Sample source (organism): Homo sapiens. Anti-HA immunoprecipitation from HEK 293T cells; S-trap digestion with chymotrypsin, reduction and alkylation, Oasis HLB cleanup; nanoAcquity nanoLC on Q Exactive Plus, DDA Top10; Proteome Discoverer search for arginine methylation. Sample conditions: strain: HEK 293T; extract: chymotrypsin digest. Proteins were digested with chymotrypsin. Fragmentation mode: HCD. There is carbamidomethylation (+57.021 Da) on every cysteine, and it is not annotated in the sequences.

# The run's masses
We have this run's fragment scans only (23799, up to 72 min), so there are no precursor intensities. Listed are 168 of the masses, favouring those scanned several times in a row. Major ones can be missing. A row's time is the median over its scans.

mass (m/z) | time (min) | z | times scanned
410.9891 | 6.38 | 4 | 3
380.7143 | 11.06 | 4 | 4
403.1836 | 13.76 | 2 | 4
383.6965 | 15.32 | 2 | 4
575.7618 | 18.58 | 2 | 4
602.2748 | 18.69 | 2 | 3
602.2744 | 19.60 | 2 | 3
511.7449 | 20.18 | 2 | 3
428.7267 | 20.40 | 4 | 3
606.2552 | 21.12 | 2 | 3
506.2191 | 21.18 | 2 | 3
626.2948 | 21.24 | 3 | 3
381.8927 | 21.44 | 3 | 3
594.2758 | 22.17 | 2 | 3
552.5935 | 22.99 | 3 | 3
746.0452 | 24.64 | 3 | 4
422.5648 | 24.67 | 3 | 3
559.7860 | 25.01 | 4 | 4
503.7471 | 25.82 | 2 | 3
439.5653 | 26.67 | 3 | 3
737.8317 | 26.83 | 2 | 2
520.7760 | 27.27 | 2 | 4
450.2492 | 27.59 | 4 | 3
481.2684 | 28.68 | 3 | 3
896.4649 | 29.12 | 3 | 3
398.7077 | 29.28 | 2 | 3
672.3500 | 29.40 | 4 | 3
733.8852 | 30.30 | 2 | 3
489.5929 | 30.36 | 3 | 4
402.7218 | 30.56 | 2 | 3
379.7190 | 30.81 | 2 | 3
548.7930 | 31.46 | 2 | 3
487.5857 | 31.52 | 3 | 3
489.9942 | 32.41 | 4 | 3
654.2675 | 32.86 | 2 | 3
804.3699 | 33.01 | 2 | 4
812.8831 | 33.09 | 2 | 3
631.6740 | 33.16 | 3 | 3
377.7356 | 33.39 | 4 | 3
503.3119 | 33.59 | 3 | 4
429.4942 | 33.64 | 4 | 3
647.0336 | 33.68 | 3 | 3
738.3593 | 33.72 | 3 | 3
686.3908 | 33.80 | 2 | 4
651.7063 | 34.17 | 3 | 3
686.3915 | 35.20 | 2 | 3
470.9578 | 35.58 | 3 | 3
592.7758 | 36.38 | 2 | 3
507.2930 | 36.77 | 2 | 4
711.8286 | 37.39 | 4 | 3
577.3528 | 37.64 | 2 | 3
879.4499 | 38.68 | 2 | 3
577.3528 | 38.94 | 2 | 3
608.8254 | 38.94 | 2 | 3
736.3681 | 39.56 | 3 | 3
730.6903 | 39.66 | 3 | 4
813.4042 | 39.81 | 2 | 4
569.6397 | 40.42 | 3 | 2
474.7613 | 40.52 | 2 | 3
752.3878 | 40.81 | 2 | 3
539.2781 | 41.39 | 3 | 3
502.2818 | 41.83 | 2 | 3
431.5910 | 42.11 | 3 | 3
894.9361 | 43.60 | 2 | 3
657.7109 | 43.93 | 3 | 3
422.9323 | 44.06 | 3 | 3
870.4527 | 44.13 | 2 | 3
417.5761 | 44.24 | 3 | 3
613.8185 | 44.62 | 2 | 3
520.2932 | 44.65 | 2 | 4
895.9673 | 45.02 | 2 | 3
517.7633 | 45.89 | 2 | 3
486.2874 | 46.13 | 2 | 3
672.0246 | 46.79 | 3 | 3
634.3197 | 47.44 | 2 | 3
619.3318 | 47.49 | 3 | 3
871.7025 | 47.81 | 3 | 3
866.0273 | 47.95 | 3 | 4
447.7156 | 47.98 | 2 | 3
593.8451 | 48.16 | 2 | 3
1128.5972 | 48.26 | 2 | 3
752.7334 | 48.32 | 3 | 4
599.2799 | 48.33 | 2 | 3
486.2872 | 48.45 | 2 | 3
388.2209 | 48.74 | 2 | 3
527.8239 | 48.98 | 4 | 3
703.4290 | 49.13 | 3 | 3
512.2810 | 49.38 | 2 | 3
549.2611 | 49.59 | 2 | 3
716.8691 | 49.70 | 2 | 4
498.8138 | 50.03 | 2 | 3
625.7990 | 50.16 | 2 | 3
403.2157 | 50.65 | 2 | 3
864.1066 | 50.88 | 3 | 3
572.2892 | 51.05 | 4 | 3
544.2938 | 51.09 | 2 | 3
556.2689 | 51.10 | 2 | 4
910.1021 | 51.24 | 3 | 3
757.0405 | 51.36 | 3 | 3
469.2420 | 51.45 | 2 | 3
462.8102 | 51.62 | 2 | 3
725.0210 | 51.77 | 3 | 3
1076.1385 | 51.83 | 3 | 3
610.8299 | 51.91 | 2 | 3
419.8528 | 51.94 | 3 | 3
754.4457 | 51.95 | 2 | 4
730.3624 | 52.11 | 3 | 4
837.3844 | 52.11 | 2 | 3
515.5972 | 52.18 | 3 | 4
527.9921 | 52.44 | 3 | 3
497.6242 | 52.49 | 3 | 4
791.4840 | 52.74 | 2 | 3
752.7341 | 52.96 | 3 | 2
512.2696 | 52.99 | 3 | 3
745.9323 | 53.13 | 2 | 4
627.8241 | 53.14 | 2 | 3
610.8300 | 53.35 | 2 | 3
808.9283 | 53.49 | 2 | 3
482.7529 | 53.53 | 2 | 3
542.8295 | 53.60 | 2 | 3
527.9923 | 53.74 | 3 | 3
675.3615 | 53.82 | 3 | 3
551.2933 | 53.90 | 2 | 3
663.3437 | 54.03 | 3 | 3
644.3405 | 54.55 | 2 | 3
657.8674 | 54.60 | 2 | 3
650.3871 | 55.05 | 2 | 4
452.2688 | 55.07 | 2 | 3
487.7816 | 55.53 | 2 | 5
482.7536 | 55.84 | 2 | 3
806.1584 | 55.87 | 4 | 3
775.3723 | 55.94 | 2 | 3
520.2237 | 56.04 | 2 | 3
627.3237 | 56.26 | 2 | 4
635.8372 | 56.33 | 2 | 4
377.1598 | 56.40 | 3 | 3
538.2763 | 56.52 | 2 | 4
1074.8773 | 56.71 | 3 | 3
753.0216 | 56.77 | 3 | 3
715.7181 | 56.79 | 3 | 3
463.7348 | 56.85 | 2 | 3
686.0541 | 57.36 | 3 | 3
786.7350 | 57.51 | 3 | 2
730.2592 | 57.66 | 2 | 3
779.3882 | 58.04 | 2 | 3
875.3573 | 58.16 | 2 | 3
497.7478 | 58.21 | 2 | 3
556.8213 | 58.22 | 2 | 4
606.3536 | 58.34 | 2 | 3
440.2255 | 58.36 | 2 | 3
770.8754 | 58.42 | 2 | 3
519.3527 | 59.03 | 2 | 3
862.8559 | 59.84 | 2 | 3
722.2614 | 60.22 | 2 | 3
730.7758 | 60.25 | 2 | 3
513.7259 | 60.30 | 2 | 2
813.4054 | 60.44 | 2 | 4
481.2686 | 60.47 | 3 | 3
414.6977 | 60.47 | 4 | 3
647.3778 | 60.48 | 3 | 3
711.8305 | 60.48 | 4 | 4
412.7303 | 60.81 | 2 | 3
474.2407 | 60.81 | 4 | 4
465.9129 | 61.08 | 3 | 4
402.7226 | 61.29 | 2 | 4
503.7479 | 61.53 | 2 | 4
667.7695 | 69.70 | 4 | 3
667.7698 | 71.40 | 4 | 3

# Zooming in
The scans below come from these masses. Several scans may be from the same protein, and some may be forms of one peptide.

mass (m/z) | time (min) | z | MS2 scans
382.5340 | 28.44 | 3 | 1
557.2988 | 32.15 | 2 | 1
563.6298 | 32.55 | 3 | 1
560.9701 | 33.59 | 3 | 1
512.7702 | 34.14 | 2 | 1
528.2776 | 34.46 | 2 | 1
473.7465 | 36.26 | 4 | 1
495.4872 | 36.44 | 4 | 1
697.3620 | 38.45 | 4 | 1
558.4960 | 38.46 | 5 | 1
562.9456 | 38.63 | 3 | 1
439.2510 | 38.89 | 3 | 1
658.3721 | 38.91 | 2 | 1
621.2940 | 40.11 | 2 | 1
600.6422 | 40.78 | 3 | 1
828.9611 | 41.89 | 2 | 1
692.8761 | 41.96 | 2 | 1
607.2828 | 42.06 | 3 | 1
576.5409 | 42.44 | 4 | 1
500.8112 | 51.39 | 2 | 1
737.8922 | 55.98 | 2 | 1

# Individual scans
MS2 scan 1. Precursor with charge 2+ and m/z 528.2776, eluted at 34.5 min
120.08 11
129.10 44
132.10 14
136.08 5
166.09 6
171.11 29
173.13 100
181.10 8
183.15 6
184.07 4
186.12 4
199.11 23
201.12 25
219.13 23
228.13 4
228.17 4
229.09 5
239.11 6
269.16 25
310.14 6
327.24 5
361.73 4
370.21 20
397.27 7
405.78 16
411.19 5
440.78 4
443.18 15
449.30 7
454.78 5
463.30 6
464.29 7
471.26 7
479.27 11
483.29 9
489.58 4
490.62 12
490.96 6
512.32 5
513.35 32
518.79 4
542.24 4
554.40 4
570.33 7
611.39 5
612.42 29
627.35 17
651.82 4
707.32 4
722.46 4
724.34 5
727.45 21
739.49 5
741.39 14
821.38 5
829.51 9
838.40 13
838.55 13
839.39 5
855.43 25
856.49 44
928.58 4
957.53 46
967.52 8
Fragment ions: 132.10 is y1, 173.13 is a2, 201.12 is b2, 269.16 is y2, 370.21 is y3, 483.29 is y4, 570.33 is y5, 627.35 is y6, 741.39 is y7, 838.40 is y8-NH3, 855.43 is y8
What it could be:
#1 SLNNGSITHL (0.99)
From: Serine/threonine-protein phosphatase PGAM5, mitochondrial (PGAM5, Q96HS1)
Probably mixed in: KVVKVANVSL [z=2] - 219.13 is y2, 228.17 is b2, 327.24 is b3, 554.40 is b5, 739.49 is b7, 829.51 is y8, 838.55 is b8, 928.58 is y9

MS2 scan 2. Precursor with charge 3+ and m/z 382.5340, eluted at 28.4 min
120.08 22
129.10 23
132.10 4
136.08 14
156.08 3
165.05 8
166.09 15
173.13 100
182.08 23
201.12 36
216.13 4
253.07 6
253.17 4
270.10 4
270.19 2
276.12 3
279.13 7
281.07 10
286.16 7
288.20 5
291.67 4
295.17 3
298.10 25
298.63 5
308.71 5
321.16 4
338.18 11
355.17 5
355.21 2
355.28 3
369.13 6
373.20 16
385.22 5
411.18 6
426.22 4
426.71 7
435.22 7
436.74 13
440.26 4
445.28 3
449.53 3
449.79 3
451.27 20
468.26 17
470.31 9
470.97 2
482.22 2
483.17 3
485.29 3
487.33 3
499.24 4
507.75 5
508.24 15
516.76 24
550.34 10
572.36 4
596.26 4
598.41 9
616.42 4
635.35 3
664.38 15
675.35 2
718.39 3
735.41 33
Fragment ions: 136.08 is imm(Y), 182.08 is y1, 298.63 is b5++, 321.16 is y2-NH3, 338.18 is y2, 369.13 is internal-CHA, 411.18 is b3, 436.74 is y7++, 451.27 is y3, 482.22 is b4, 483.17 is internal-CHAN, 508.24 is y8-NH3++, 516.76 is y8++, 550.34 is y4, 596.26 is b5, 664.38 is y5, 718.39 is y6-NH3, 735.41 is y6
What it could be:
#1 ICHANVIRY (0.99)
From: Serine/threonine-protein phosphatase PGAM5, mitochondrial (PGAM5, Q96HS1)

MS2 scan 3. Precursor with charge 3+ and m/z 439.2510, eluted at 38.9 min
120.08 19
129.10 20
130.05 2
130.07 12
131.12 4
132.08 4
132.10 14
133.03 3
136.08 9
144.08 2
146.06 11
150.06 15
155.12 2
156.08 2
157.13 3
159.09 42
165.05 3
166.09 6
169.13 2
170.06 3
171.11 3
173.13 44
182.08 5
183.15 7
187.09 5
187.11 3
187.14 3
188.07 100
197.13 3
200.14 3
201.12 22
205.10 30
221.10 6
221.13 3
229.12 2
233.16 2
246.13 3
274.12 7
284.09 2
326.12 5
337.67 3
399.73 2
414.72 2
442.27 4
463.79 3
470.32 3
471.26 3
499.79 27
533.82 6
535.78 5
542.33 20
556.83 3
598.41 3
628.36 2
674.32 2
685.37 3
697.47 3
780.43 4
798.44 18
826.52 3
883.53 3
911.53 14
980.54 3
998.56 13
Fragment ions: 159.09 is imm(W), 173.13 is a2, 187.09 is y1-H2O, 201.12 is b2, 205.10 is y1, 414.72 is y7-H2O++, 499.79 is b9++, 598.41 is b5, 697.47 is b6, 826.52 is b7, 980.54 is b9-H2O, 998.56 is b9
What it could be:
#1 TVIRKVEGDIW (0.99)
From: Large ribosomal subunit protein mL49 (MRPL49, Q13405)

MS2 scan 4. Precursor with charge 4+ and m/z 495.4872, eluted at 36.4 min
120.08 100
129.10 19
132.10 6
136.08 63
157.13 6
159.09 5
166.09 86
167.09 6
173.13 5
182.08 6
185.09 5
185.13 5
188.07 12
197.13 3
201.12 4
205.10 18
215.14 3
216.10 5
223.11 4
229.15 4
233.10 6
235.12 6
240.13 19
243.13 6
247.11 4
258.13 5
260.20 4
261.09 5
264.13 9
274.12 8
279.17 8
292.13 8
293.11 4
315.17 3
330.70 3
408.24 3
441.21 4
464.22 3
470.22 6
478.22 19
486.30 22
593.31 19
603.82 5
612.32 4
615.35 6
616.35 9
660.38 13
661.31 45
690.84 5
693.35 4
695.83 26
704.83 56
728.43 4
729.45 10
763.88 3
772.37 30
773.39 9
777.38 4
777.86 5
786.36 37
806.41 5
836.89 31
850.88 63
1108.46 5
Fragment ions: 120.08 is imm(F), 136.08 is imm(Y), 166.09 is y1, 167.09 is y1 M+1, 215.14 is internal-EI-CO, 243.13 is internal-EI, 279.17 is y2, 293.11 is internal-YE, 441.21 is b11+++, 470.22 is b12+++, 593.31 is b5, 661.31 is b11++, 695.83 is b12-H2O++, 704.83 is b12++, 786.36 is b13++, 850.88 is b14++
What it could be:
#1 IHRADARQEEDSYEIF (0.90)
From: Serine/threonine-protein phosphatase PGAM5, mitochondrial (PGAM5, Q96HS1)

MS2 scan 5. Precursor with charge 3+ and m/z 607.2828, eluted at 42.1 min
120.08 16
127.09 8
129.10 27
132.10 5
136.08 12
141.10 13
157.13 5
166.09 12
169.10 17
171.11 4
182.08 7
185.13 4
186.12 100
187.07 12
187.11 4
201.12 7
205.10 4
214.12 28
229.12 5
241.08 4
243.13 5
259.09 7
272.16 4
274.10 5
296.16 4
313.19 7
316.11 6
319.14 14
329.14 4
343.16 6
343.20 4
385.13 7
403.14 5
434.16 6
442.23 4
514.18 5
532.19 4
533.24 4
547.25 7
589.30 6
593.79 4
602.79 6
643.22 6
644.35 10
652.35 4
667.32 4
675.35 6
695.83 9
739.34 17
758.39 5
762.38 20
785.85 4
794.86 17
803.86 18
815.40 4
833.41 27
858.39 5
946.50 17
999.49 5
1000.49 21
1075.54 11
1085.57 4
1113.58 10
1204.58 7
Fragment ions: 136.08 is imm(Y), 157.13 is internal-LA-CO, 182.08 is y1, 185.13 is internal-LA, 186.12 is a2, 187.07 is internal-GE, 201.12 is internal-VE-CO, 214.12 is b2, 229.12 is internal-VE, 241.08 is internal-EE-H2O, 243.13 is internal-EL, 259.09 is internal-EE, 272.16 is internal-LAS, 274.10 is internal-ESG, 316.11 is internal-GEE, 319.14 is y2, 343.16 is b3, 403.14 is internal-ESGE, 434.16 is y3, 547.25 is y4, 593.79 is y10-H2O++, 602.79 is y10++, 667.32 is y11++, 675.35 is y5, 695.83 is y12++, 739.34 is y13++, 762.38 is y6, 794.86 is y14-H2O++, 803.86 is y14++, 815.40 is y7-H2O, 833.41 is y7, 946.50 is y8, 1075.54 is y9, 1204.58 is y10
What it could be:
#1 NVESGEEELASKLDHY (0.99)
From: Serine/threonine-protein phosphatase PGAM5, mitochondrial (PGAM5, Q96HS1)

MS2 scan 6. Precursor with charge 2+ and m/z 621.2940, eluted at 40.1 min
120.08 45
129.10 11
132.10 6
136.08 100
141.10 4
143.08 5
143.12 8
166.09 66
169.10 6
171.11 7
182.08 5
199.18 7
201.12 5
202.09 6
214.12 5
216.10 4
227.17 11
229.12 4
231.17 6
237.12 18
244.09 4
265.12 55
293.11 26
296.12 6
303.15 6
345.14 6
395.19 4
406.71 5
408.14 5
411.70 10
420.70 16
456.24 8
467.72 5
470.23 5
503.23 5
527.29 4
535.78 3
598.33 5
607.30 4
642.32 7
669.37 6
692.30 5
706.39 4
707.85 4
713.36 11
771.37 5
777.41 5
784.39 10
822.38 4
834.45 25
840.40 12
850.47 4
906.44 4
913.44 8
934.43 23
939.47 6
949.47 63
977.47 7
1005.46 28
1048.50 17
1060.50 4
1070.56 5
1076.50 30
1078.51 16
Fragment ions: 120.08 is imm(F), 136.08 is imm(Y), 143.08 is internal-AA, 166.09 is y1, 237.12 is y2, 244.09 is internal-DGA, 265.12 is a2, 293.11 is b2, 408.14 is b3, 467.72 is b8++, 503.23 is b9++, 692.30 is b6, 706.39 is y6, 834.45 is y8, 906.44 is a8, 934.43 is b8, 949.47 is y9, 977.47 is a9, 1005.46 is b9, 1048.50 is a10, 1060.50 is y10-H2O, 1076.50 is b10, 1078.51 is y10
What it could be:
#1 YEDGARIEAAF (0.99)
From: Serine/threonine-protein phosphatase PGAM5, mitochondrial (PGAM5, Q96HS1)

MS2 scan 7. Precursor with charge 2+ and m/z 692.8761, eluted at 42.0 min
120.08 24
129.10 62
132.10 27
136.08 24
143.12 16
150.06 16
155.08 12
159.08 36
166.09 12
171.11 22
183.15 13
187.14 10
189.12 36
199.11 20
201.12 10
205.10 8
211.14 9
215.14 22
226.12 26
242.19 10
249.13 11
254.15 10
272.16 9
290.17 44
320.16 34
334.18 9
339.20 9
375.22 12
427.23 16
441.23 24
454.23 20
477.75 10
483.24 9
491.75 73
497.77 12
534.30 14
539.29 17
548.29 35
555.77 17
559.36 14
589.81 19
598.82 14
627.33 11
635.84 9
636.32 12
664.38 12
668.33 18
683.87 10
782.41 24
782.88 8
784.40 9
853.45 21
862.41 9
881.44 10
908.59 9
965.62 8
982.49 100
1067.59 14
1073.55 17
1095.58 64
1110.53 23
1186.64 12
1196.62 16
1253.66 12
Fragment ions: 132.10 is y1, 159.08 is internal-TG, 171.11 is a2, 183.15 is internal-PL-CO, 187.14 is internal-LT-CO, 189.12 is y2, 199.11 is b2, 211.14 is internal-PL, 215.14 is internal-LT, 272.16 is y3-H2O, 290.17 is y3, 427.23 is b8++, 491.75 is b9++, 539.29 is b10-H2O++, 548.29 is b10++, 589.81 is b11-H2O++, 598.82 is b11++, 627.33 is b12++, 683.87 is p-H2O++, 853.45 is b8, 982.49 is b9, 1067.59 is a10, 1073.55 is y10, 1095.58 is b10, 1186.64 is y11, 1196.62 is b11, 1253.66 is b12
What it could be:
#1 TPLGREQAELTGL (0.99)
From: Serine/threonine-protein phosphatase PGAM5, mitochondrial (PGAM5, Q96HS1)

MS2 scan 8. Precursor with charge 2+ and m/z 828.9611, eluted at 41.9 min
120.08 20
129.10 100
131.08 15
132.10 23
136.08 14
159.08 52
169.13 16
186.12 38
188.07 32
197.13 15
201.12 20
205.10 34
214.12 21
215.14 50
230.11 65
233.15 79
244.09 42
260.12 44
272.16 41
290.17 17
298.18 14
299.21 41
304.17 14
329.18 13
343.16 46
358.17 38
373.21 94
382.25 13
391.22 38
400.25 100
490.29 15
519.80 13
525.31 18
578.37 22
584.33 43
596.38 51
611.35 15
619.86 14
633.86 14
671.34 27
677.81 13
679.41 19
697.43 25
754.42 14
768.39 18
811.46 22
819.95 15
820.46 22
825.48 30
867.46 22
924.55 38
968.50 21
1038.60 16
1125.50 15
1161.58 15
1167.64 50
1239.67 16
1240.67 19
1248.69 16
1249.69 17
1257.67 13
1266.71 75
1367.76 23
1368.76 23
Fragment ions: 131.08 is internal-TG-CO, 132.10 is y1, 159.08 is internal-TG, 169.13 is internal-PV-CO, 186.12 is internal-GK, 197.13 is internal-PV, 201.12 is internal-VT, 214.12 is internal-VN, 215.14 is y2-H2O, 230.11 is internal-TQ, 233.15 is y2, 244.09 is internal-NE, 260.12 is internal-TGT, 272.16 is y3-H2O, 290.17 is y3, 298.18 is internal-TPV, 299.21 is b3, 329.18 is internal-VTQ, 343.16 is internal-VNE, 373.21 is y4-H2O, 382.25 is b4-H2O, 391.22 is y4, 400.25 is b4, 490.29 is y5, 519.80 is b10++, 578.37 is b6-H2O, 584.33 is b11++, 596.38 is b6, 633.86 is b12++, 679.41 is b7-H2O, 697.43 is b7, 754.42 is b15-H2O++, 819.95 is p-H2O++, 820.46 is p-H2O++ M+1, 825.48 is b8, 924.55 is b9, 1038.60 is b10, 1167.64 is b11, 1248.69 is b12-H2O, 1249.69 is b12-NH3, 1257.67 is y12, 1266.71 is b12, 1367.76 is b13, 1368.76 is b13 M+1
What it could be:
#1 LGKTPVTQVNEVTGTL (0.99)
From: Large ribosomal subunit protein mL49 (MRPL49, Q13405)

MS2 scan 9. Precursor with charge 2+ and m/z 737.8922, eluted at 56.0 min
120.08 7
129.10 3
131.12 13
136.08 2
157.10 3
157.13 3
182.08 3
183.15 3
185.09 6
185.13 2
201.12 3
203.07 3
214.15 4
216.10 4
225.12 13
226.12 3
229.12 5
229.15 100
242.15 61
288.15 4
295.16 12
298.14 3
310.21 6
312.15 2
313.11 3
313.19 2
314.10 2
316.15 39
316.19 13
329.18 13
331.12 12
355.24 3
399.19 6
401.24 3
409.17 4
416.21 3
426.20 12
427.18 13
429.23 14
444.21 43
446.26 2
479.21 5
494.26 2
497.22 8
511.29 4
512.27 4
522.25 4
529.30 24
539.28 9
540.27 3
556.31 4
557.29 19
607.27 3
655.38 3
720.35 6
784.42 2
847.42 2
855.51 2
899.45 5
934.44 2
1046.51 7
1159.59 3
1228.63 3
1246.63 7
Fragment ions: 120.08 is imm(F), 157.13 is a2, 185.13 is b2, 229.15 is y2, 313.19 is b3, 316.19 is y3, 539.28 is b5-NH3, 556.31 is b5, 655.38 is b6, 784.42 is b7, 899.45 is b8, 1046.51 is b9, 1159.59 is b10, 1228.63 is b11-H2O, 1246.63 is b11
What it could be:
#1 ALQKDVEDFLSPL (0.99)
From: Large ribosomal subunit protein mL49 (MRPL49, Q13405)

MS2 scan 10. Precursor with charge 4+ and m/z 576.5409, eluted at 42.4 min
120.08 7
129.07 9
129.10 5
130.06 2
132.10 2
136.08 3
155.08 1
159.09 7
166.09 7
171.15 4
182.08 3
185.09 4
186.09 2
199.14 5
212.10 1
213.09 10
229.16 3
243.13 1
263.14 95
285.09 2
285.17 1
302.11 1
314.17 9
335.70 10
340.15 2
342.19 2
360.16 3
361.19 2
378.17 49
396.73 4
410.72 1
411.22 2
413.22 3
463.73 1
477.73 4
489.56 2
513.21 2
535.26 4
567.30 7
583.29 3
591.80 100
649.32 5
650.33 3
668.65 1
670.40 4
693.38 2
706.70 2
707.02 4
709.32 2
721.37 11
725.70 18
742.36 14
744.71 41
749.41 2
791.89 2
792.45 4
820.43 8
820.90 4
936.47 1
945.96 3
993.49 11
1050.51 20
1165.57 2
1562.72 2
Fragment ions: 129.07 is b2, 132.10 is y1, 155.08 is internal-PG, 159.09 is imm(W), 185.09 is internal-DP-CO, 186.09 is b3, 212.10 is internal-PN, 213.09 is internal-DP, 229.16 is y2, 285.17 is internal-GAR, 302.11 is internal-WD, 335.70 is y5++, 342.19 is internal-GGAR, 361.19 is b9++, 410.72 is b10++, 413.22 is b5, 513.21 is internal-WDPN, 567.30 is b7, 583.29 is y9-NH3++, 591.80 is y9++, 649.32 is y10++, 670.40 is y5, 693.38 is a9, 706.70 is y18+++, 721.37 is b9, 725.70 is y19+++, 742.36 is y11++, 744.71 is y20+++, 791.89 is y12++, 945.96 is y16++, 1165.57 is y9-NH3
What it could be:
#1 AGGARPGPGVWDPNWDRREPL (0.99)
From: Serine/threonine-protein phosphatase PGAM5, mitochondrial (PGAM5, Q96HS1)

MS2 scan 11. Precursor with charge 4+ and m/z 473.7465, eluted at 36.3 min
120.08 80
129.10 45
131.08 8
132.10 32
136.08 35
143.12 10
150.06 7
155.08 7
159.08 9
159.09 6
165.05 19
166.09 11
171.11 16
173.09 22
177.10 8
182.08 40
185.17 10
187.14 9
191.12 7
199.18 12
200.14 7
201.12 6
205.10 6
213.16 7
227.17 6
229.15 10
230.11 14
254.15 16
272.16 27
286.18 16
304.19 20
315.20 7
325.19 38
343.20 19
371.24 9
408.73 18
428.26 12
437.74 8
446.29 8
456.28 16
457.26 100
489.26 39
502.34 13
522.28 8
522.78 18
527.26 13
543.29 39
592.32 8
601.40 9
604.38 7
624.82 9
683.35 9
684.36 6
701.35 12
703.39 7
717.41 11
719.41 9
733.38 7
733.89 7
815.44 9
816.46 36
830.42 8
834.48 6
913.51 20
Fragment ions: 120.08 is imm(F), 254.15 is internal-TLG-H2O, 272.16 is internal-TLG, 371.24 is b3, 408.73 is y7++, 428.26 is b4, 457.26 is y8++, 522.78 is y9++, 543.29 is b5, 604.38 is y5, 624.82 is y11++, 683.35 is b7-H2O, 701.35 is b7, 719.41 is y6, 816.46 is y7, 830.42 is b8-H2O, 913.51 is y8
What it could be:
#1 RTLGDTGFMPPDKITRS (0.99)
From: Serine/threonine-protein phosphatase PGAM5, mitochondrial (PGAM5, Q96HS1)

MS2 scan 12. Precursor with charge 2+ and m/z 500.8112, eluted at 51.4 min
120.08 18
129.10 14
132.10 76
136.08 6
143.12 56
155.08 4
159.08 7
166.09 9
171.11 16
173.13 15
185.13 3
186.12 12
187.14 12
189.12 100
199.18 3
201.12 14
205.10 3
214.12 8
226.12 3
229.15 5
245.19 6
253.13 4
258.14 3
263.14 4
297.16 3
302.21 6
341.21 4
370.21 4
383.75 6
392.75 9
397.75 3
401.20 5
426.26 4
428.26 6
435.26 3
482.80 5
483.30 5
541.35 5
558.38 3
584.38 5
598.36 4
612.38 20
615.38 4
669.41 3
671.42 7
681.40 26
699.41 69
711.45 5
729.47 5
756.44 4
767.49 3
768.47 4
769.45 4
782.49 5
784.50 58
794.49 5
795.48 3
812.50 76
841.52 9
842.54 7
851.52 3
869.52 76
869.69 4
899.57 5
Fragment ions: 132.10 is y1, 159.08 is b2, 171.11 is y2-H2O, 173.13 is internal-SL-CO, 185.13 is internal-LA, 189.12 is y2, 201.12 is internal-SL, 258.14 is internal-SLG, 302.21 is y3, 341.21 is b7-H2O++, 397.75 is b8-H2O++, 426.26 is b9-H2O++, 428.26 is b4, 435.26 is b9++, 541.35 is b5, 612.38 is b6, 671.42 is a7, 681.40 is b7-H2O, 699.41 is b7, 711.45 is y7-H2O, 729.47 is y7, 784.50 is a8, 794.49 is b8-H2O, 795.48 is b8-NH3, 812.50 is b8, 842.54 is y8, 851.52 is b9-H2O, 869.52 is b9, 899.57 is y9
What it could be:
#1 TGLRLASLGL (0.99)
From: Serine/threonine-protein phosphatase PGAM5, mitochondrial (PGAM5, Q96HS1)

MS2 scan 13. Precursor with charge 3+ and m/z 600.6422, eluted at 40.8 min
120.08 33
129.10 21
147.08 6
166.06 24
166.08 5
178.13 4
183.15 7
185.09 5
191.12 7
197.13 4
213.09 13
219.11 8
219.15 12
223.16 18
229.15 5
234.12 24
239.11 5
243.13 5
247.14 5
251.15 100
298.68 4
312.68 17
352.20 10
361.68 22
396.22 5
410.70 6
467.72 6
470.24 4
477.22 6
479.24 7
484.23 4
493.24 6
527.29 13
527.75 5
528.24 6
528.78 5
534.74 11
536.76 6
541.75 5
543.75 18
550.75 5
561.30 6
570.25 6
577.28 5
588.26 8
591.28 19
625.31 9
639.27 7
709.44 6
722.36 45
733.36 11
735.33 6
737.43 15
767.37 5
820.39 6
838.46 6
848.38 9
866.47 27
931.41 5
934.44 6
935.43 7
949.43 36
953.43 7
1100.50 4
Fragment ions: 191.12 is b3-H2O++, 312.68 is b6++, 361.68 is y6++, 467.72 is y8++, 527.29 is b5, 625.31 is y5, 709.44 is a7, 722.36 is y6, 737.43 is b7, 866.47 is b8, 934.44 is y8
What it could be:
#1 LREGAPIEPDPPVSHW (0.90)
From: Serine/threonine-protein phosphatase PGAM5, mitochondrial (PGAM5, Q96HS1)

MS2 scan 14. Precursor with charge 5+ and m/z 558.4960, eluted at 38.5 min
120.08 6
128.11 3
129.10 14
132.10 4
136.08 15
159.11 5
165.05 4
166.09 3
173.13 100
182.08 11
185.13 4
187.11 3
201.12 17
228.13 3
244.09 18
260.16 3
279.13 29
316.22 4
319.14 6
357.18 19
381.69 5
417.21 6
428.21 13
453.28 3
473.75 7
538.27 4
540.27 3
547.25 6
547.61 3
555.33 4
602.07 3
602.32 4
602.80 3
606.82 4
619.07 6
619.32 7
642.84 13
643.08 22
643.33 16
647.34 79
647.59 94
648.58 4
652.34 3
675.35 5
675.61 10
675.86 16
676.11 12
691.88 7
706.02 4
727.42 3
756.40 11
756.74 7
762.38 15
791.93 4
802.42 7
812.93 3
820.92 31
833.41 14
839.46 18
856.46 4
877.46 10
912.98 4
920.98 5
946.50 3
Fragment ions: 136.08 is imm(Y), 173.13 is a2, 182.08 is y1, 201.12 is b2, 319.14 is y2, 381.69 is y6++, 417.21 is y7++, 473.75 is y8++, 538.27 is y9++, 547.25 is y4, 602.80 is y10++, 675.35 is y5, 727.42 is b13++, 762.38 is y6, 791.93 is b14++, 833.41 is y7, 856.46 is b15++, 920.98 is b16++, 946.50 is y8
What it could be:
#1 SLINVRKRNVESGEEELASKLDHY picked at isotope +2 (0.90)
From: Serine/threonine-protein phosphatase PGAM5, mitochondrial (PGAM5, Q96HS1)

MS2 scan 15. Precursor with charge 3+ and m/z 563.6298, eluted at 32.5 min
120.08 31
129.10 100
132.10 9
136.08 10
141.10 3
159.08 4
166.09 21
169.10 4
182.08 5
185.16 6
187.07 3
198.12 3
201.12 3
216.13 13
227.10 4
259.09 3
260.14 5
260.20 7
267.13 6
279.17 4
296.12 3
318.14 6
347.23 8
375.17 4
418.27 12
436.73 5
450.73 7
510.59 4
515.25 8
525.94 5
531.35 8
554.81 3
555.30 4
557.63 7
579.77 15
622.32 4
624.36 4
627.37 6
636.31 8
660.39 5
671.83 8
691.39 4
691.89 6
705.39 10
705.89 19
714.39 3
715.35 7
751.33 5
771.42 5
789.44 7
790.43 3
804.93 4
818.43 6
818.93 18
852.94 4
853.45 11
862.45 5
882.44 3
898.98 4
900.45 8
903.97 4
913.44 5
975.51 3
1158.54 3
Fragment ions: 132.10 is y1, 201.12 is y4-NH3++, 260.20 is y2, 347.23 is y3, 418.27 is y4, 450.73 is b8++, 515.25 is b9++, 531.35 is y5, 557.63 is p-H2O+++, 579.77 is b10++, 636.31 is b11++, 660.39 is y6, 671.83 is b12++, 714.39 is b6, 715.35 is b13++, 771.42 is b7, 789.44 is y7, 882.44 is b8-H2O, 900.45 is b8, 975.51 is y9, 1158.54 is b10
What it could be:
#1 KRNVESGEEELASKL (0.99)
From: Serine/threonine-protein phosphatase PGAM5, mitochondrial (PGAM5, Q96HS1)

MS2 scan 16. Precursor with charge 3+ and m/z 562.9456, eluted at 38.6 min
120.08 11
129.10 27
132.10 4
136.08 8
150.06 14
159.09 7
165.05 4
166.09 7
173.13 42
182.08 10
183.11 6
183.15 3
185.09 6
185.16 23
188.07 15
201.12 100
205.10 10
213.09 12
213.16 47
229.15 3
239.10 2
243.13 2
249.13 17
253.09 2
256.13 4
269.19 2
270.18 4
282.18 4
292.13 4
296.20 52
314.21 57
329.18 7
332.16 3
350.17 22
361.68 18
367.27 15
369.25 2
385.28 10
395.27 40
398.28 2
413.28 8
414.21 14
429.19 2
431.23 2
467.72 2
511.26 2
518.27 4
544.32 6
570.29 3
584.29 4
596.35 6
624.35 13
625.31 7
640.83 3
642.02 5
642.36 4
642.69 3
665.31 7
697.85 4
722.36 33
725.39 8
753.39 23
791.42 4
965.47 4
Relative to scan 13, the neutral mass is about 113.09 Da lighter. Shared peaks include that scan's y5, y6, y6++ and y8++. Shifted by that mass, divided by the ion's charge: that scan's b5 to 414.21 (b4 here), b6++ to 256.13 (b5++ here), b7 to 624.35 (b6 here), b8 to 753.39 (b7 here).
Fragment ions: 159.09 is imm(W), 205.10 is y1, 256.13 is b5++, 361.68 is y6++, 414.21 is b4, 429.19 is y3, 467.72 is y8++, 511.26 is b5, 596.35 is a6, 624.35 is b6, 625.31 is y5, 722.36 is y6, 725.39 is a7, 753.39 is b7, 965.47 is b9
What it could be:
#1 REGAPIEPDPPVSHW (0.99)
From: Serine/threonine-protein phosphatase PGAM5, mitochondrial (PGAM5, Q96HS1)

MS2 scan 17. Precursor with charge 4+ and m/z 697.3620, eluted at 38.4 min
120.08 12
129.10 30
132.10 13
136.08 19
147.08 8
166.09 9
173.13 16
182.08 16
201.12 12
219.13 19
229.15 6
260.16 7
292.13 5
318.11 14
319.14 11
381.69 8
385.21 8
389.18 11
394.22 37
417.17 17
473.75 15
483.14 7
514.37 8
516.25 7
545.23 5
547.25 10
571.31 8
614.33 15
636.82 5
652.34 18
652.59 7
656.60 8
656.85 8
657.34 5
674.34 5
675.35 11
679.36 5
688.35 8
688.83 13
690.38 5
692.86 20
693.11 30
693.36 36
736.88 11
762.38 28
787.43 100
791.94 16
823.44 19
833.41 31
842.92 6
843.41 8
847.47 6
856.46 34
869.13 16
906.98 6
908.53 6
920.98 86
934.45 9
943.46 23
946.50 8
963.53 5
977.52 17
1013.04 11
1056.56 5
Against scan 5, the neutral mass is about 966.59 Da heavier. Shared peaks include scan 5's y1, y2, y4, y5, y6, y7 and y8.
Fragment ions: 136.08 is imm(Y), 173.13 is a2, 182.08 is y1, 201.12 is b2, 319.14 is y2, 381.69 is y6++, 473.75 is y8++, 547.25 is y4, 571.31 is b15+++, 614.33 is b16+++, 675.35 is y5, 692.86 is p-H2O++++, 693.11 is p-NH3++++, 693.36 is p-NH3++++ M+1, 762.38 is y6, 791.94 is b14++, 823.44 is b22+++, 833.41 is y7, 856.46 is b15++, 869.13 is b23+++, 920.98 is b16++, 946.50 is y8, 977.52 is b17++, 1013.04 is b18++, 1056.56 is b19++
What it could be:
#1 SLINVRKRNVESGEEELASKLDHY (0.90)
From: Serine/threonine-protein phosphatase PGAM5, mitochondrial (PGAM5, Q96HS1)

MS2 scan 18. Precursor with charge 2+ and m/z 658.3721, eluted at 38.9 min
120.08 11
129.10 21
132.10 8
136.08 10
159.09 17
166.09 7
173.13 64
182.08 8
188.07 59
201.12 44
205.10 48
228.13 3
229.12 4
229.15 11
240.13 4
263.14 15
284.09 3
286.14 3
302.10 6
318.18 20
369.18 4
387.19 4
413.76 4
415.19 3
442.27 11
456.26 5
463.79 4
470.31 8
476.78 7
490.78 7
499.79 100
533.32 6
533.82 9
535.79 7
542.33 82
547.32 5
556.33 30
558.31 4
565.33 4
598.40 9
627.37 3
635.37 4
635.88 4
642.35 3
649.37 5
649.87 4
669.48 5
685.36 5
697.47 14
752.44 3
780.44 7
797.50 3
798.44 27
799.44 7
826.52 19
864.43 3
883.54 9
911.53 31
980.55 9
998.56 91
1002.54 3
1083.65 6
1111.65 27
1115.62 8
The same neutral mass as scan 3, at another charge and at about the same time. Shared peaks include that scan's b2, b5, b6, b7, b9, b9++ and y1.
Fragment ions: 159.09 is imm(W), 173.13 is a2, 201.12 is b2, 205.10 is y1, 229.12 is internal-VE, 284.09 is internal-EGD-H2O, 286.14 is internal-VEG, 302.10 is internal-EGD, 318.18 is y2, 413.76 is b7++, 442.27 is b8++, 470.31 is b4, 490.78 is b9-H2O++, 499.79 is b9++, 547.32 is b10-H2O++, 556.33 is b10++, 558.31 is y9++, 598.40 is b5, 669.48 is a6, 697.47 is b6, 826.52 is b7, 883.54 is b8, 980.55 is b9-H2O, 998.56 is b9, 1002.54 is y8, 1083.65 is a10, 1111.65 is b10, 1115.62 is y9
What it could be:
#1 TVIRKVEGDIW (0.99)
From: Large ribosomal subunit protein mL49 (MRPL49, Q13405)

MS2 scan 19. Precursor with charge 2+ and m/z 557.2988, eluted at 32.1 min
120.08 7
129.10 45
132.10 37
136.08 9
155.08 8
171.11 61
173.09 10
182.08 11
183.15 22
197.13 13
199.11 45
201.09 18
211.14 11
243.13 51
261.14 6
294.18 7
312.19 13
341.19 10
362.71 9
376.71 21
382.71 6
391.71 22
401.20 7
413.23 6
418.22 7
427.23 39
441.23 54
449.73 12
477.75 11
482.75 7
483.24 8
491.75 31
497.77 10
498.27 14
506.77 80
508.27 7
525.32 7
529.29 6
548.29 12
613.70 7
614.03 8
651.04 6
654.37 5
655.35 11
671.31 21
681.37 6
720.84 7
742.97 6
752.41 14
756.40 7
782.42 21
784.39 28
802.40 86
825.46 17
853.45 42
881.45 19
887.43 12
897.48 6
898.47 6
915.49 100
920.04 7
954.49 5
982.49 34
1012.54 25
Relative to scan 7, the neutral mass is about 271.15 Da lighter. Recurring here: that scan's b2, b8, b8++, b9, b9++ and y1. Moved by the same mass: scan 7's y10 to 802.40 (y7 here), y11 to 915.49 (y8 here).
Fragment ions: 132.10 is y1, 171.11 is a2, 173.09 is internal-AE-CO, 183.15 is internal-PL-CO, 199.11 is b2, 201.09 is internal-AE, 211.14 is internal-PL, 243.13 is y2-H2O, 261.14 is y2, 294.18 is b3-H2O, 312.19 is b3, 382.71 is b7-H2O++, 391.71 is b7++, 418.22 is b8-H2O++, 427.23 is b8++, 482.75 is b9-H2O++, 483.24 is b9-NH3++, 491.75 is b9++, 497.77 is y9-H2O++, 506.77 is y9++, 525.32 is b5, 548.29 is p-H2O++, 681.37 is internal-PLGREQ, 782.42 is b7, 784.39 is y7-H2O, 802.40 is y7, 825.46 is a8, 853.45 is b8, 897.48 is y8-H2O, 898.47 is y8-NH3, 915.49 is y8, 954.49 is a9, 982.49 is b9, 1012.54 is y9
What it could be:
#1 TPLGREQAEL (0.99)
From: Serine/threonine-protein phosphatase PGAM5, mitochondrial (PGAM5, Q96HS1)

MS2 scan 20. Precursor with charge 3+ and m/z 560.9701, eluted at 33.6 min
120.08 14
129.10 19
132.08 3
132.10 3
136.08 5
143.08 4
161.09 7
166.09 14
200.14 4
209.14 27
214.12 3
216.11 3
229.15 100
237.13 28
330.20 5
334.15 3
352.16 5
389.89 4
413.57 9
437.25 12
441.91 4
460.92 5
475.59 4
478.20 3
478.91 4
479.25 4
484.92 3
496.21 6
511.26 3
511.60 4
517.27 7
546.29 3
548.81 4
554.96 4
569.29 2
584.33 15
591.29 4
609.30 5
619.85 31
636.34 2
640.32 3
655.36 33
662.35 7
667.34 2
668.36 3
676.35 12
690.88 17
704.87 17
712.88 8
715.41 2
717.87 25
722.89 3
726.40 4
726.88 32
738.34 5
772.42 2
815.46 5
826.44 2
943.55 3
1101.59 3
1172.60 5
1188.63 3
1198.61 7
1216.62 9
Fragment ions: 132.10 is y1, 209.14 is a2, 229.15 is y2, 237.13 is b2, 330.20 is y3, 334.15 is b3-H2O, 352.16 is b3, 478.20 is b5-H2O, 496.21 is b5, 554.96 is p-H2O+++, 569.29 is b10++, 591.29 is b6-H2O, 609.30 is b6, 667.34 is b12-H2O++, 676.35 is b12++, 717.87 is b13-H2O++, 722.89 is y13++, 726.88 is b13++, 738.34 is b7, 772.42 is y14++, 815.46 is y7, 943.55 is y8
What it could be:
#1 HVDGSLEKDRTLTPL (0.99)
From: Serine/threonine-protein phosphatase PGAM5, mitochondrial (PGAM5, Q96HS1)

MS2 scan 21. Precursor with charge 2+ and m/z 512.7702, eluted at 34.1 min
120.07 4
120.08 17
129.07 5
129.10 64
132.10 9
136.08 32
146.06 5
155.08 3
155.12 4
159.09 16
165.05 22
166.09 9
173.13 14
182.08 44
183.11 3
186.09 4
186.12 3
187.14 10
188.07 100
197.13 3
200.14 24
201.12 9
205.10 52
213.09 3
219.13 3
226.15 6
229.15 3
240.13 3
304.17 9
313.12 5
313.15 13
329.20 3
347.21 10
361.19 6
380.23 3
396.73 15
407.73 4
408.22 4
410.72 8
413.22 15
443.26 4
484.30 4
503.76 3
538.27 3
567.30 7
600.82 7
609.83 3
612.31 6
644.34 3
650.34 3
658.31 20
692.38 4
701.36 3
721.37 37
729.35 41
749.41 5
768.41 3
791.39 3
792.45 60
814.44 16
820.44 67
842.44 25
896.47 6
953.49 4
Relative to scan 10, the neutral mass is about 1278.61 Da lighter. The peaks in common include scan 10's b2, b3, b5, b7, b9 and b10++.
Fragment ions: 129.07 is b2, 159.09 is imm(W), 186.09 is b3, 205.10 is y1, 304.17 is y2, 408.22 is internal-PGPGV, 410.72 is b10++, 413.22 is b5, 503.76 is p-H2O++, 567.30 is b7, 612.31 is y6, 721.37 is b9, 768.41 is y7, 792.45 is a10, 820.44 is b10, 896.47 is y9, 953.49 is y10
What it could be:
#1 AGGARPGPGVW (0.99)
From: Serine/threonine-protein phosphatase PGAM5, mitochondrial (PGAM5, Q96HS1)

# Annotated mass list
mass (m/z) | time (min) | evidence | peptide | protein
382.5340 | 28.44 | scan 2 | ICHANVIRY | PGAM5
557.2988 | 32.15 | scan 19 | TPLGREQAEL | PGAM5
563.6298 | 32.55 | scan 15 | KRNVESGEEELASKL | PGAM5
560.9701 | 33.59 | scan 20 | HVDGSLEKDRTLTPL | PGAM5
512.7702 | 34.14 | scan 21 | AGGARPGPGVW | PGAM5
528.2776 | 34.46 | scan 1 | SLNNGSITHL | PGAM5
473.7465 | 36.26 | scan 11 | RTLGDTGFMPPDKITRS | PGAM5
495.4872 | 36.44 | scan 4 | IHRADARQEEDSYEIF | PGAM5
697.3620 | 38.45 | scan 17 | SLINVRKRNVESGEEELASKLDHY | PGAM5
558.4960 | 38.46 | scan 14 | SLINVRKRNVESGEEELASKLDHY picked at isotope +2 | PGAM5
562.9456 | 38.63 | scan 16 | REGAPIEPDPPVSHW | PGAM5
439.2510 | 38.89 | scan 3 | TVIRKVEGDIW | MRPL49
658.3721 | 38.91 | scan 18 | TVIRKVEGDIW | MRPL49
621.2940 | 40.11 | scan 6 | YEDGARIEAAF | PGAM5
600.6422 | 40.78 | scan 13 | LREGAPIEPDPPVSHW | PGAM5
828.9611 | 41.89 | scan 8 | LGKTPVTQVNEVTGTL | MRPL49
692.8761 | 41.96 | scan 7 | TPLGREQAELTGL | PGAM5
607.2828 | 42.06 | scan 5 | NVESGEEELASKLDHY | PGAM5
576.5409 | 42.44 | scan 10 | AGGARPGPGVWDPNWDRREPL | PGAM5
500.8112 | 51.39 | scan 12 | TGLRLASLGL | PGAM5
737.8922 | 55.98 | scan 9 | ALQKDVEDFLSPL | MRPL49

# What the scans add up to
- Scans 1, 2, 4, 5, 6, 7, 10, 11, 12, 13, 14, 15, 16, 17, 19, 20 and 21: 16 peptides of Serine/threonine-protein phosphatase PGAM5, mitochondrial (PGAM5, Q96HS1). These scans cover residues 48-92, 109-140, 175-190, 198-208, 212-236, 253-262 and 273-289 of its 289 residues.
- Scans 3, 8, 9 and 18: 3 peptides of Large ribosomal subunit protein mL49 (MRPL49, Q13405). These scans cover residues 108-147 of its 166 residues.